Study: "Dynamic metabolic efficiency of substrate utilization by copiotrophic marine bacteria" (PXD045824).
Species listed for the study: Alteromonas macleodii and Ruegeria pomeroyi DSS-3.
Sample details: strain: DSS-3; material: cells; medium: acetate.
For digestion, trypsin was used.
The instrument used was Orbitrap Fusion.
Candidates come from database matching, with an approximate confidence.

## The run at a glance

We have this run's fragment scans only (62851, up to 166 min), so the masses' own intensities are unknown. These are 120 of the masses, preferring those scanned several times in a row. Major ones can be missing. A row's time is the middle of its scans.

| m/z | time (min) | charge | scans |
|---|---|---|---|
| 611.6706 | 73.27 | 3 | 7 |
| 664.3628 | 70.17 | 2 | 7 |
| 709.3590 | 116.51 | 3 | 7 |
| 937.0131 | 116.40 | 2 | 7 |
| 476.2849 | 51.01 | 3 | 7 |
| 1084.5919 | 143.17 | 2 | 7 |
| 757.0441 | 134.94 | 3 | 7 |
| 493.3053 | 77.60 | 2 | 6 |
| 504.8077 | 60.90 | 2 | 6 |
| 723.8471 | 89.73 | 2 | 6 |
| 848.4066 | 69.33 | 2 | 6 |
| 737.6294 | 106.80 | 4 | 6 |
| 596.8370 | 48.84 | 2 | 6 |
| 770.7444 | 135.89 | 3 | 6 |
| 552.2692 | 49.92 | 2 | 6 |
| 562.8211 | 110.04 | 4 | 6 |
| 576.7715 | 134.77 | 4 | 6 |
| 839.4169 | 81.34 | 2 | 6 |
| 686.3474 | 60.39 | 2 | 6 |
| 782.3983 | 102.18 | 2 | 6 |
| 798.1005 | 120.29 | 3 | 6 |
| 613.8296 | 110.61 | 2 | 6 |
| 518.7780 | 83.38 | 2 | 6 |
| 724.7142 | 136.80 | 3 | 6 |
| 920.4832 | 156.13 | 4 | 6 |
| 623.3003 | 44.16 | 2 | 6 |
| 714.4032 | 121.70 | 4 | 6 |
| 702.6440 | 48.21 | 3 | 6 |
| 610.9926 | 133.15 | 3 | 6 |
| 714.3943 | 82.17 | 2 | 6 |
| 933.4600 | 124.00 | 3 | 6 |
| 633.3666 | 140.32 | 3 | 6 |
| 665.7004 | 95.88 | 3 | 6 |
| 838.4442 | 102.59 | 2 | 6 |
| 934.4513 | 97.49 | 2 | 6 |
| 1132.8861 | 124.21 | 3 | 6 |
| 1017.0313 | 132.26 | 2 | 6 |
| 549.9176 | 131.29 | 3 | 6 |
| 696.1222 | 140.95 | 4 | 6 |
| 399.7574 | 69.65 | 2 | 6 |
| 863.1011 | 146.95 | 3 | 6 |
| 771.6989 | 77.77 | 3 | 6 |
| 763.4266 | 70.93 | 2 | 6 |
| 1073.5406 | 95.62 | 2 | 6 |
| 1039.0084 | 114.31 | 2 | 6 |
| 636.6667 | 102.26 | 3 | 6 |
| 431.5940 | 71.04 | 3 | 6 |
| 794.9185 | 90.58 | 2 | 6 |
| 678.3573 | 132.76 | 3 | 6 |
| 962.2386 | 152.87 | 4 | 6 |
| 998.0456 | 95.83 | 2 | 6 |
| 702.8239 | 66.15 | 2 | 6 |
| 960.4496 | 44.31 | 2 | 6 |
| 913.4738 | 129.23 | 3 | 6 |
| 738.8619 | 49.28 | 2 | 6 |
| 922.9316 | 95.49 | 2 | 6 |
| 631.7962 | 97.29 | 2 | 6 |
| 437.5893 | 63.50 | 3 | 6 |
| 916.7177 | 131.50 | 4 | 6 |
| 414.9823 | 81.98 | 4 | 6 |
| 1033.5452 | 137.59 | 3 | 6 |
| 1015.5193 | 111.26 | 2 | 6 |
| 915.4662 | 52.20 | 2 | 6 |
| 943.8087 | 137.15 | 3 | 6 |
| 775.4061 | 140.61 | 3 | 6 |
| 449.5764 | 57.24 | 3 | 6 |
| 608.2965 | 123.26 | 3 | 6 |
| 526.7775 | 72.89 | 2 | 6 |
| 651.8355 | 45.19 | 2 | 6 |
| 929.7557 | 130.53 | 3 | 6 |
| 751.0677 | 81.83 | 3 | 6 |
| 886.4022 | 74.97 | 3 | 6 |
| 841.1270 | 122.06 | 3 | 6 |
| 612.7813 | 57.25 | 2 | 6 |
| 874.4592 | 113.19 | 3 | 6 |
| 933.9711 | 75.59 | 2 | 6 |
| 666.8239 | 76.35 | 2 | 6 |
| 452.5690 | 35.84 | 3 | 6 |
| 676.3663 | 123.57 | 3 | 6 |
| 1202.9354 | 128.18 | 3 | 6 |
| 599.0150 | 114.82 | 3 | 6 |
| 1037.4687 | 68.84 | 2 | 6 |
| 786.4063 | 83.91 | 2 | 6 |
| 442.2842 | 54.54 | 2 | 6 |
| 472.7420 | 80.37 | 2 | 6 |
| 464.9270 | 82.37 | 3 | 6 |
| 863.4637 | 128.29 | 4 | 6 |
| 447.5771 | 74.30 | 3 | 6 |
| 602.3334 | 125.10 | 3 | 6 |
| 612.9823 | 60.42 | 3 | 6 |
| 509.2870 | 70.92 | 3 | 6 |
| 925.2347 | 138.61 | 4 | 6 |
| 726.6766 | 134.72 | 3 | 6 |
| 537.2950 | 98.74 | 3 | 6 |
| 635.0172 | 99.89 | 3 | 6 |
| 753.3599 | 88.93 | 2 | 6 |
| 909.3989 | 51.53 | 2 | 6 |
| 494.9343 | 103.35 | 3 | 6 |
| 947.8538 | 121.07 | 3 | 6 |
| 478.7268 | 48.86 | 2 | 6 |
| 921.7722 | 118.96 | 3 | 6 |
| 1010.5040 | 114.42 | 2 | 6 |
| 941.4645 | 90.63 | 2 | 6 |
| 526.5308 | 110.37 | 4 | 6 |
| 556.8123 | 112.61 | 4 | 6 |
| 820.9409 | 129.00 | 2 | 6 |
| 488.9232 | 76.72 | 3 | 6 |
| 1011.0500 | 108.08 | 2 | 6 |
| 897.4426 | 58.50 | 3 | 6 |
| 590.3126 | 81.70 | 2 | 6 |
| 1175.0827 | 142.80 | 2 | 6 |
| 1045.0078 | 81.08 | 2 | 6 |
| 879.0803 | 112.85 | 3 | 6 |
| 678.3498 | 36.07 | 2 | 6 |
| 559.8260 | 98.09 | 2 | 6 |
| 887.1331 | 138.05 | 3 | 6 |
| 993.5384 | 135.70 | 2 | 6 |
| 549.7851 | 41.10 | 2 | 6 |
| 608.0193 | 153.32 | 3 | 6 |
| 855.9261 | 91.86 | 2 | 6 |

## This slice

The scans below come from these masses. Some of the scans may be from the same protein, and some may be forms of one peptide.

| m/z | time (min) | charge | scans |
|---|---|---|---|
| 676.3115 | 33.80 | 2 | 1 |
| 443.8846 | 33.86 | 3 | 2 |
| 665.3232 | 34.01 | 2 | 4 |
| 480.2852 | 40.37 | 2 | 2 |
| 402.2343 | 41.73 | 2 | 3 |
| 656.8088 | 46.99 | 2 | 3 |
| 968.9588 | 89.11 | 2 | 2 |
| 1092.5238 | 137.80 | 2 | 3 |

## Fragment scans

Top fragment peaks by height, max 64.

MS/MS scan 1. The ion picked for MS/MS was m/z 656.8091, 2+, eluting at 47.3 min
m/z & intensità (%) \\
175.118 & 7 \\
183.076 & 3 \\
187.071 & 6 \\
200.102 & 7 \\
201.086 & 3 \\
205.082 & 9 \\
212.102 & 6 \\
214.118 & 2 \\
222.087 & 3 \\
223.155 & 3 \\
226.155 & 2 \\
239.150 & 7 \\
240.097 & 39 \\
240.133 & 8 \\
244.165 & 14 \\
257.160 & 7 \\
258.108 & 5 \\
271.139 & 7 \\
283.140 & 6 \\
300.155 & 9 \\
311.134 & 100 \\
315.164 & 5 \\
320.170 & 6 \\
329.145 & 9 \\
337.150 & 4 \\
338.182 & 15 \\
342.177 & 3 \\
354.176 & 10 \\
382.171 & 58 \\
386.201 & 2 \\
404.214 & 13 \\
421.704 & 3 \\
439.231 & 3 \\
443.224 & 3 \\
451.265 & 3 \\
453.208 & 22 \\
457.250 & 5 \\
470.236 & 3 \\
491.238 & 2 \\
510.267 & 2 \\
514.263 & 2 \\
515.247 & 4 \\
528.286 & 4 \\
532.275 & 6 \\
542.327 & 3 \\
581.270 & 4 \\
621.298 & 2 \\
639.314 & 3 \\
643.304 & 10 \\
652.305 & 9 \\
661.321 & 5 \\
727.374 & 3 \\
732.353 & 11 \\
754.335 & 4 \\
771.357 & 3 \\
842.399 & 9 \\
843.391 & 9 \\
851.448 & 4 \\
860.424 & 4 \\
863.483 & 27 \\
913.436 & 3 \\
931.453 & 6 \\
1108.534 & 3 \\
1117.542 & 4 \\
Peptide call: [Gln->pyro-Glu]-QQAAAQAEQKADA, very high, 99%
Protein: Protein-export protein SecB (secB, Q5LLN4)
Peaks accounted for:
- int AE-H2O, 183.076
- y2-H2O, 187.071
- int QA, 200.102
- int AE, 201.086
- y2, 205.082
- a2, 212.102
- int AAA, 214.118
- b2-H2O, 222.087
- b2, 240.097
- int QK, 257.160
- y3-H2O, 258.108
- int QAA, 271.139
- a3, 283.140
- b3, 311.134
- int KAD, 315.164
- int QAE, 329.145
- int QAAA, 342.177
- a4, 354.176
- b4, 382.171
- y4-H2O, 386.201
- y4, 404.214
- y8-H2O++, 421.704
- int QKAD, 443.224
- b5, 453.208
- y5-H2O, 514.263
- y5-NH3, 515.247
- y5, 532.275
- b6, 581.270
- y6-H2O, 643.304
- b7, 652.305
- y6, 661.321
- y7, 732.353
- y8-H2O, 842.399
- y8-NH3, 843.391
- y8, 860.424
- y9-H2O, 913.436
- y9, 931.453
- b11, 1108.534

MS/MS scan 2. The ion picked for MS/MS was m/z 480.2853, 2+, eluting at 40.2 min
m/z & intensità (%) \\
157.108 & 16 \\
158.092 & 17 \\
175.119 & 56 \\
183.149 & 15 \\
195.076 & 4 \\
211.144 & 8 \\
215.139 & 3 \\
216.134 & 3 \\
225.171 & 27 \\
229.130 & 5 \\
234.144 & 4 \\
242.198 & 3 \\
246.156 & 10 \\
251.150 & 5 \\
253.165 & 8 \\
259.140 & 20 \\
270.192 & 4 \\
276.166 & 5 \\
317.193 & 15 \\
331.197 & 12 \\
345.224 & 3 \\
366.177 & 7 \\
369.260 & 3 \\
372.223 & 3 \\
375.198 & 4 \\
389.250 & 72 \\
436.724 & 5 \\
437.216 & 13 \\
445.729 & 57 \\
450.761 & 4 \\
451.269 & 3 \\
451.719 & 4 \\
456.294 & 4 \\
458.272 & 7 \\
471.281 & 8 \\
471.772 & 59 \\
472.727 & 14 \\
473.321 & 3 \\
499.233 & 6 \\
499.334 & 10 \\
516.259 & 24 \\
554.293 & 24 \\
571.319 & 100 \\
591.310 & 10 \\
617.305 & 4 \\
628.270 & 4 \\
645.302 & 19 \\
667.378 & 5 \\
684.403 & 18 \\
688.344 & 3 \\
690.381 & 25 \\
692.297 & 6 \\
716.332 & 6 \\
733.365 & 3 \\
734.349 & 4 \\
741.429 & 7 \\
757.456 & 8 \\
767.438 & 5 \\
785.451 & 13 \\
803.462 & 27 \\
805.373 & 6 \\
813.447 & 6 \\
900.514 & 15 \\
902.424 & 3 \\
Peptide call: RIVSDITR, very high, 99%
Protein: Protein-export protein SecB (secB, Q5LLN4)
Peaks accounted for:
- y1-H2O, 157.108
- y1-NH3, 158.092
- y1, 175.119
- int IT, 215.139
- a2, 242.198
- b2-NH3, 253.165
- y2-NH3, 259.140
- b2, 270.192
- y2, 276.166
- b3, 369.260
- y3-NH3, 372.223
- y3, 389.250
- b4, 456.294
- precursor-H2O++, 471.281
- precursor-NH3++, 471.772
- b5-NH3, 554.293
- b5, 571.319
- y5, 591.310
- b6-NH3, 667.378
- b6, 684.403
- y6, 690.381
- a7, 757.456
- b7-H2O, 767.438
- b7, 785.451
- y7, 803.462

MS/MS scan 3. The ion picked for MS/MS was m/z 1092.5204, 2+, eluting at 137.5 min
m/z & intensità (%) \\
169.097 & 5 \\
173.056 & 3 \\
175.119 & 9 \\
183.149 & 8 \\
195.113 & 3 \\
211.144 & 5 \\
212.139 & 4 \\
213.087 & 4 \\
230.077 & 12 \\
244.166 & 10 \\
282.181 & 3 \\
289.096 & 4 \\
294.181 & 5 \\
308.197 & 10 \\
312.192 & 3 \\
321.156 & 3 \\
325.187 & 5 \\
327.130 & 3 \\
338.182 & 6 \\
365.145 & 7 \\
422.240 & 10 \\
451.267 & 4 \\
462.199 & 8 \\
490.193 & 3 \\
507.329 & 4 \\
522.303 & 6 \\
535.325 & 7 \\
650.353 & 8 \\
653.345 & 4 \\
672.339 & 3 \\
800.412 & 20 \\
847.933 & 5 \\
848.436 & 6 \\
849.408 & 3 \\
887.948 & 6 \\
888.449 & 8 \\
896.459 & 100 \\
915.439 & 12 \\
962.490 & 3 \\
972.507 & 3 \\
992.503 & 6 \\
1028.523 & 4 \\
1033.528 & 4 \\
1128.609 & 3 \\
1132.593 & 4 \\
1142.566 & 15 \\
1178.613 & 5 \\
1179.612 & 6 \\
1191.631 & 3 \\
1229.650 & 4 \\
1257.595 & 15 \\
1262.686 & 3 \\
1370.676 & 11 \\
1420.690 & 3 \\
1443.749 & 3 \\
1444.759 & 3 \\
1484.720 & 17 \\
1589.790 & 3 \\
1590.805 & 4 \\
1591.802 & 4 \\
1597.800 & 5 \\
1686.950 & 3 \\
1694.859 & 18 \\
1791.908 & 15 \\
Peptide call: DGGYPPLNLDNIDFMALYR, very high, 99%
Protein: Protein-export protein SecB (secB, Q5LLN4)
Peaks accounted for:
- b2, 173.056
- y1, 175.119
- int PL-CO, 183.149
- int PP, 195.113
- int PL, 211.144
- b3, 230.077
- int PPL, 308.197
- y2-NH3, 321.156
- int PLN, 325.187
- y2, 338.182
- int PPLN, 422.240
- y3, 451.267
- a5, 462.199
- b5, 490.193
- y4, 522.303
- int PPLNL, 535.325
- int PPLNLD, 650.353
- y5, 653.345
- y6, 800.412
- y14++, 847.933
- y14++ iso1, 848.436
- y15-NH3++, 887.948
- y15-NH3++ iso1, 888.449
- y15++, 896.459
- y7, 915.439
- y8, 1028.523
- y9, 1142.566
- y10, 1257.595
- y11, 1370.676
- y12, 1484.720
- y13, 1597.800
- y14, 1694.859
- y15, 1791.908
Probable co-eluting peptide: ELGPDTHVIAVC[Carbamidomethyl]QPAPLTLAATAYLAELDPK (3+), giving y2 244.166, b8 849.408, b9 962.490, b10 1033.528, b11 1132.593, y11 1191.631, b13 1420.690

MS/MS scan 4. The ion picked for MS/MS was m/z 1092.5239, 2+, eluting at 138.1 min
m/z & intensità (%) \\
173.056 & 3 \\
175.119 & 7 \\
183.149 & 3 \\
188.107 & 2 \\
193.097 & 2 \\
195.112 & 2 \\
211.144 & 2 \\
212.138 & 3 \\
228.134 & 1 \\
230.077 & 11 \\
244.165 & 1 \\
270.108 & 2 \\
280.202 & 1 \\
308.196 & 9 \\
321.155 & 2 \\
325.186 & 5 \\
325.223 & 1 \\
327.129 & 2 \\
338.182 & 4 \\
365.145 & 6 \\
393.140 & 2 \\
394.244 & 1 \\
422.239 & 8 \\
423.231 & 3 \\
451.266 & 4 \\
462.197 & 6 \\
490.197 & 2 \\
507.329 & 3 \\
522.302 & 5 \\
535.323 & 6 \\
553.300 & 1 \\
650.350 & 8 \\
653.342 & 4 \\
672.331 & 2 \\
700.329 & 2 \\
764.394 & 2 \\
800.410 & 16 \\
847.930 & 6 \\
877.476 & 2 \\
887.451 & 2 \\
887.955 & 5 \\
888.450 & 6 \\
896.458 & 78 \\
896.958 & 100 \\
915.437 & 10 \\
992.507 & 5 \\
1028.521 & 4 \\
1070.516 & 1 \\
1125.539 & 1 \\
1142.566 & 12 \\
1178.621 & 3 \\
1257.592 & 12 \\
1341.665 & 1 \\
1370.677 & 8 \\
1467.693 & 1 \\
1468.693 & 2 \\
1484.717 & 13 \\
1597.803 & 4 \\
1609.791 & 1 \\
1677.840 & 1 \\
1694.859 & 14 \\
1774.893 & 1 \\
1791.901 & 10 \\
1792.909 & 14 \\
The same precursor as scan 3. Recurring here: that scan's y10, y11, y12, y13, y14, y14++, y15 and y15++.
Peptide call: DGGYPPLNLDNIDFMALYR, very high, 99%
Protein: Protein-export protein SecB (secB, Q5LLN4)
Peaks accounted for:
- b2, 173.056
- y1, 175.119
- int PL-CO, 183.149
- int PP, 195.112
- int PL, 211.144
- int LN, 228.134
- b3, 230.077
- int PPL, 308.196
- y2-NH3, 321.155
- int PLN, 325.186
- y2, 338.182
- a4, 365.145
- b4, 393.140
- int PPLN, 422.239
- y3, 451.266
- a5, 462.197
- b5, 490.197
- y4, 522.302
- int PPLNL, 535.323
- int PLNLD, 553.300
- int PPLNLD, 650.350
- y5, 653.342
- a7, 672.331
- b7, 700.329
- y6, 800.410
- y14++, 847.930
- y15-H2O++, 887.451
- y15++, 896.458
- y15++ iso1, 896.958
- y7, 915.437
- y8, 1028.521
- y9-NH3, 1125.539
- y9, 1142.566
- y10, 1257.592
- y11, 1370.677
- y12-NH3, 1467.693
- y12-NH3 iso1, 1468.693
- y12, 1484.717
- y13, 1597.803
- y14-NH3, 1677.840
- y14, 1694.859
- y15-NH3, 1774.893
- y15, 1791.901
- y15 iso1, 1792.909

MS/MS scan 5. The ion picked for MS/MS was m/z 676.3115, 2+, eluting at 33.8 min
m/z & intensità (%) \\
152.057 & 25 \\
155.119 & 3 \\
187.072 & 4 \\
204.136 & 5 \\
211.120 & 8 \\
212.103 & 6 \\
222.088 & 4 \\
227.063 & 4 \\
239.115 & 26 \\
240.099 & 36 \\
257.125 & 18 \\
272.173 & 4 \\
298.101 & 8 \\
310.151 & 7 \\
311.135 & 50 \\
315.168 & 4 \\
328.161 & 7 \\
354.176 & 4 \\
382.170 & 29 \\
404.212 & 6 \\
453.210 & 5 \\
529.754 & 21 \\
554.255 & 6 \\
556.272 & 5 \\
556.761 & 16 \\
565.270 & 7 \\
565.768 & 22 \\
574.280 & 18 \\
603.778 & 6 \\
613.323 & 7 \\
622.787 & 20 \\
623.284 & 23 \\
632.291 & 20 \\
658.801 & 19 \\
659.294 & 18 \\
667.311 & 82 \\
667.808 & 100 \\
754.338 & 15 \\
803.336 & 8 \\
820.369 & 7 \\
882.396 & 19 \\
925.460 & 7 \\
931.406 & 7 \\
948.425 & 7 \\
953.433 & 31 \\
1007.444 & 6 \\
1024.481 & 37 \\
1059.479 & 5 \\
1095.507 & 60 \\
Peptide call: QQAAAQAEQKADA + a sodium ion in place of a proton (+21.982 Da) (site open), high, 90%
Protein: Protein-export protein SecB (secB, Q5LLN4)
Peaks accounted for:
- y2, 227.063
- b2-H2O, 239.115
- b2-NH3, 240.099
- b2, 257.125
- y3, 298.101
- b3-H2O, 310.151
- b3-NH3, 311.135
- b3, 328.161
- b4-NH3, 382.170
- b5-NH3, 453.210
- y5, 554.255
- y12-NH3++, 603.778
- b12-H2O++, 622.787
- b12-NH3++, 623.284
- precursor-H2O++, 667.311
- precursor-NH3++, 667.808
- y7, 754.338
- y8, 882.396
- y9, 953.433
- y10-NH3, 1007.444
- y11, 1095.507

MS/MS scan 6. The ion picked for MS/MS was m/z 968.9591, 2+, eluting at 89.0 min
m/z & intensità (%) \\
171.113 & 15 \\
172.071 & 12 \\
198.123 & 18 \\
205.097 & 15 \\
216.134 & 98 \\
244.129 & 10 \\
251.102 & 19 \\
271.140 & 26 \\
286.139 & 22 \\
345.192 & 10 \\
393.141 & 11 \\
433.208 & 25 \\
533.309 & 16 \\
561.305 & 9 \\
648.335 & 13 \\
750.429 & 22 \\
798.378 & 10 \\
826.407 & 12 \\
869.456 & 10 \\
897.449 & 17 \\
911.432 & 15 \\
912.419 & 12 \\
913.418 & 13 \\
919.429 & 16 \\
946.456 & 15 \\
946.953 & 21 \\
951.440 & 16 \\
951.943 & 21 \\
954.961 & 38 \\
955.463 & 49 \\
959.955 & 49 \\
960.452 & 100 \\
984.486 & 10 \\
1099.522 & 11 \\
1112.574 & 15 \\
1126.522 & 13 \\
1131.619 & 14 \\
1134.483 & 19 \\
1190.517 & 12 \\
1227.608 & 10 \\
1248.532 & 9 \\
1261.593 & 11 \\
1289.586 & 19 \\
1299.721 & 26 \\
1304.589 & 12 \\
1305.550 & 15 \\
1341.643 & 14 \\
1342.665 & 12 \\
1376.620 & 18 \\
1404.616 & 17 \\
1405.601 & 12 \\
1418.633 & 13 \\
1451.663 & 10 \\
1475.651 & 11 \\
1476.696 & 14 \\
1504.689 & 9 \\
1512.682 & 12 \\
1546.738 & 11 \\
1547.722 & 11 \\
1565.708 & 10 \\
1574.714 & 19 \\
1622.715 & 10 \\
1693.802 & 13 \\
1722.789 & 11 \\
Peptide call: unassigned

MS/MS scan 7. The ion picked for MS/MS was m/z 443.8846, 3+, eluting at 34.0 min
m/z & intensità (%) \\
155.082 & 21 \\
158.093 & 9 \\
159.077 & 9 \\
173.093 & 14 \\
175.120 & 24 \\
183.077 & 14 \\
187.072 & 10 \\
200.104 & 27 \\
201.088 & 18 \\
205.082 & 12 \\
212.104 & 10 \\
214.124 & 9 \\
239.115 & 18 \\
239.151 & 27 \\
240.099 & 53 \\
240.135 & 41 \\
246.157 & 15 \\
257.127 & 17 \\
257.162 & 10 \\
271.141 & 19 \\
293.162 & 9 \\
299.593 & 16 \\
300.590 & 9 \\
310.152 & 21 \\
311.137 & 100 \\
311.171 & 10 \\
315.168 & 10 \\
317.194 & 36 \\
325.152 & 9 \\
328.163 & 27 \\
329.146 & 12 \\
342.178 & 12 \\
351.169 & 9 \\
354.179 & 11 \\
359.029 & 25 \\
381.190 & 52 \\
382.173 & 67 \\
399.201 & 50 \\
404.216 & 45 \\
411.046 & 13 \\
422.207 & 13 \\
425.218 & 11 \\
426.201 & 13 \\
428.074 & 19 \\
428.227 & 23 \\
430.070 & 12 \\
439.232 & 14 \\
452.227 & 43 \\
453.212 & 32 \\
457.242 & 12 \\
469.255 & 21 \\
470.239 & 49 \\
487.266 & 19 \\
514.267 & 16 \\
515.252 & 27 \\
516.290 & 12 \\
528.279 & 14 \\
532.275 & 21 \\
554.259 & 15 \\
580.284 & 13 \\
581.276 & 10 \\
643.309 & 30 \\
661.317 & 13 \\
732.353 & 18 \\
Against scan 1, this peptide measures about 17.03 Da heavier. The peaks in common include that scan's y2, y4, y5, y6 and y7. Shifted by that mass: scan 1's b2 to 257.127, b3 to 328.163, b4 to 399.201, b5 to 470.239.
Peptide call: QQAAAQAEQKADA, very high, 99%
Protein: Protein-export protein SecB (secB, Q5LLN4)
Peaks accounted for:
- int AE-CO, 173.093
- int AE-H2O, 183.077
- y2-H2O, 187.072
- int QA, 200.104
- int AE, 201.088
- y2, 205.082
- b2-H2O, 239.115
- b2-NH3, 240.099
- b2, 257.127
- int QK, 257.162
- int QAA, 271.141
- b3-H2O, 310.152
- b3-NH3, 311.137
- int KAD, 315.168
- b3, 328.163
- int QAE, 329.146
- int QAAA, 342.178
- b4-H2O, 381.190
- b4-NH3, 382.173
- b4, 399.201
- y4, 404.216
- b5-H2O, 452.227
- b5-NH3, 453.212
- int AEQK, 457.242
- b5, 470.239
- y5-H2O, 514.267
- y5-NH3, 515.252
- y5, 532.275
- b6-H2O, 580.284
- b6-NH3, 581.276
- y6-H2O, 643.309
- y6, 661.317
- y7, 732.353

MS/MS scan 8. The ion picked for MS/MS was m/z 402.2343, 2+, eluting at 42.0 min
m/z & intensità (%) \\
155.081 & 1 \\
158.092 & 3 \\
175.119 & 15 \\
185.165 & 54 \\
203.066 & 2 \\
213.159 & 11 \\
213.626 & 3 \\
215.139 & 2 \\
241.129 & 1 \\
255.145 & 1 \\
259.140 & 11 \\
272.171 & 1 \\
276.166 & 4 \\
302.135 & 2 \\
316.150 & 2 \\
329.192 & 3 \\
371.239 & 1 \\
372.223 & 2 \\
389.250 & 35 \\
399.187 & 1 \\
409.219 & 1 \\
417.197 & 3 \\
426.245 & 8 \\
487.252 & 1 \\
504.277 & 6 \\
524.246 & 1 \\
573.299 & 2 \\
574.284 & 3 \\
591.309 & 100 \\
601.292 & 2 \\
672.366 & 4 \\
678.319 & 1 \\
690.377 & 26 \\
Against scan 2, the neutral mass is about 156.10 Da lighter. Recurring here: scan 2's y1, y2, y3, y5 and y6. Moved by the same mass: scan 2's b3 to 213.159 (b2 here).
Peptide call: IVSDITR, very high, 98%
Protein: Protein-export protein SecB (secB, Q5LLN4)
Peaks accounted for:
- y1-NH3, 158.092
- y1, 175.119
- a2, 185.165
- int SD, 203.066
- b2, 213.159
- int IT, 215.139
- y2-NH3, 259.140
- y2, 276.166
- int VSD, 302.135
- int SDI, 316.150
- y3-H2O, 371.239
- y3-NH3, 372.223
- y3, 389.250
- int SDIT, 417.197
- y4-NH3, 487.252
- y4, 504.277
- y5-H2O, 573.299
- y5-NH3, 574.284
- y5, 591.309
- y6-H2O, 672.366
- y6, 690.377

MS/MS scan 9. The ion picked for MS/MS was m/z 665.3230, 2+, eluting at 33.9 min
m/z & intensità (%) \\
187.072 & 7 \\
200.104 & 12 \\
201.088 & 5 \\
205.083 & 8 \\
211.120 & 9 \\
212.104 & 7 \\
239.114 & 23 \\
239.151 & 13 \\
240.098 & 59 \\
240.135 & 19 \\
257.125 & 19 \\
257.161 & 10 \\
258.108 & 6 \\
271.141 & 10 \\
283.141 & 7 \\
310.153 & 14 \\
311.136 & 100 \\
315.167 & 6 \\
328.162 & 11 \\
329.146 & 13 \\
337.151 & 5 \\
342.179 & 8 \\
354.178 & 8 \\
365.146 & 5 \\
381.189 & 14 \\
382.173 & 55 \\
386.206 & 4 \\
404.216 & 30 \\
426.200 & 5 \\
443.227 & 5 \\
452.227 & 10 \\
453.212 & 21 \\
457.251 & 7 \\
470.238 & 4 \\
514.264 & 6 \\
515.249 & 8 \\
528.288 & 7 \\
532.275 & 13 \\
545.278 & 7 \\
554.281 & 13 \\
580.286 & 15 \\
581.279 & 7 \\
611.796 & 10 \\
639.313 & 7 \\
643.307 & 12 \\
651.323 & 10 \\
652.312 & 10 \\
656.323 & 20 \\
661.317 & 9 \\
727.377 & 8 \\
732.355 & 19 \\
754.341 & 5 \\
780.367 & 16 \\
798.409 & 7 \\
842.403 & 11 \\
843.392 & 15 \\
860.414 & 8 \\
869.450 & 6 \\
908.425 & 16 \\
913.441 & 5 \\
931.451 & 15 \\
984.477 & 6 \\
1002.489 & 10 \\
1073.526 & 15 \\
The same neutral mass as scan 7, at another charge and at about the same time. Recurring here: that scan's b2, b3, b5, y2, y4, y5, y6 and y7.
Peptide call: QQAAAQAEQKADA, very high, 99%
Protein: Protein-export protein SecB (secB, Q5LLN4)
Peaks accounted for:
- y2-H2O, 187.072
- int QA, 200.104
- int AE, 201.088
- y2, 205.083
- b2-H2O, 239.114
- b2-NH3, 240.098
- b2, 257.125
- int QK, 257.161
- y3-H2O, 258.108
- int QAA, 271.141
- b3-H2O, 310.153
- b3-NH3, 311.136
- int KAD, 315.167
- b3, 328.162
- int QAE, 329.146
- int QAAA, 342.179
- b4-H2O, 381.189
- b4-NH3, 382.173
- y4-H2O, 386.206
- y4, 404.216
- int QKAD, 443.227
- b5-H2O, 452.227
- b5-NH3, 453.212
- b5, 470.238
- y5-H2O, 514.264
- y5-NH3, 515.249
- y5, 532.275
- b11-H2O++, 554.281
- b6-H2O, 580.286
- b12-H2O++, 611.796
- y6-H2O, 643.307
- b7-H2O, 651.323
- b7-NH3, 652.312
- precursor-H2O++, 656.323
- y6, 661.317
- y7, 732.355
- b8-H2O, 780.367
- y8-H2O, 842.403
- y8-NH3, 843.392
- y8, 860.414
- b9-H2O, 908.425
- y9-H2O, 913.441
- y9, 931.451
- y10-H2O, 984.477
- y10, 1002.489
- y11, 1073.526

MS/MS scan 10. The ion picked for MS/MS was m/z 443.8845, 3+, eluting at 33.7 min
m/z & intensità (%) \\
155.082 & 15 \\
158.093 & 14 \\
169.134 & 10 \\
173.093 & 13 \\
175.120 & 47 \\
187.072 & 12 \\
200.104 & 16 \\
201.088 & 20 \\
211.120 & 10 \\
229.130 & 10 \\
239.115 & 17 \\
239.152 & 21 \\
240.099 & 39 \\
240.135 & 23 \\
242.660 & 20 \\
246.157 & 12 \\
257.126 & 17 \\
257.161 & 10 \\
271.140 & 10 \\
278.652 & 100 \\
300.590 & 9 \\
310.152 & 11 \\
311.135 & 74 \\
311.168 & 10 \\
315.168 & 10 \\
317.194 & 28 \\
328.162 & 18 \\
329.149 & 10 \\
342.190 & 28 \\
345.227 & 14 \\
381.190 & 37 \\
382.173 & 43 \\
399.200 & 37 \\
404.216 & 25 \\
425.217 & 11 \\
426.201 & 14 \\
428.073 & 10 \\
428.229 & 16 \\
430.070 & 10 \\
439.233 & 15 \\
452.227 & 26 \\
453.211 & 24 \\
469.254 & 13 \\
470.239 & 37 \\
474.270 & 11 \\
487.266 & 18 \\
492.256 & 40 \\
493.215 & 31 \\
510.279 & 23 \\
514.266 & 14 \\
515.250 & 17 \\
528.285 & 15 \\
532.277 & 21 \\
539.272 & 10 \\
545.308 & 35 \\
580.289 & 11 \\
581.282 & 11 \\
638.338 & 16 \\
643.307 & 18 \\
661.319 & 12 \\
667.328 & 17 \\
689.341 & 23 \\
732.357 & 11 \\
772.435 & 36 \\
The same neutral mass as scan 9, in a different charge state and at about the same time. Recurring here: that scan's b2, b3, b5, y4, y5, y6 and y7.
Peptide call: QQAAAQAEQKADA, very high, 99%
Protein: Protein-export protein SecB (secB, Q5LLN4)
Peaks accounted for:
- y2-H2O, 187.072
- a2, 229.130
- b2-H2O, 239.115
- b2-NH3, 240.099
- b2, 257.126
- int QAA, 271.140
- b3-H2O, 310.152
- b3-NH3, 311.135
- int KAD, 315.168
- b3, 328.162
- int QAE, 329.149
- b4-H2O, 381.190
- b4-NH3, 382.173
- b4, 399.200
- y4, 404.216
- b5-H2O, 452.227
- b5-NH3, 453.211
- b5, 470.239
- y5-H2O, 514.266
- y5-NH3, 515.250
- y5, 532.277
- b6-H2O, 580.289
- y6-H2O, 643.307
- y6, 661.319
- y7, 732.357
Probable co-eluting peptide: RRQDAGVAEVAR (3+), giving y1 175.120, y2 246.157, y3 345.227, y4 474.270, y5 545.308, y8 772.435

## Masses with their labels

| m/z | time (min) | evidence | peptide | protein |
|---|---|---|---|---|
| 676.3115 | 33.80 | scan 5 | QQAAAQAEQKADA + a sodium ion in place of a proton (+21.982 Da) (site open) | secB |
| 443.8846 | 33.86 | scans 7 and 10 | QQAAAQAEQKADA | secB |
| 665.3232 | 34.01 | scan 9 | QQAAAQAEQKADA | secB |
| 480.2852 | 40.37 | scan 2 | RIVSDITR | secB |
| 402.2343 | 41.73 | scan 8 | IVSDITR | secB |
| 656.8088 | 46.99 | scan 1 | [Gln->pyro-Glu]-QQAAAQAEQKADA | secB |
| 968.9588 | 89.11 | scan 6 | not assigned | - |
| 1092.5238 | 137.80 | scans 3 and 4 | DGGYPPLNLDNIDFMALYR | secB |

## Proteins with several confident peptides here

- Scans 1, 2, 3, 4, 5, 7, 8, 9 and 10: 4 peptides of Protein-export protein SecB (secB, Q5LLN4). These scans cover residues 121-147 and 153-165 of its 165 residues.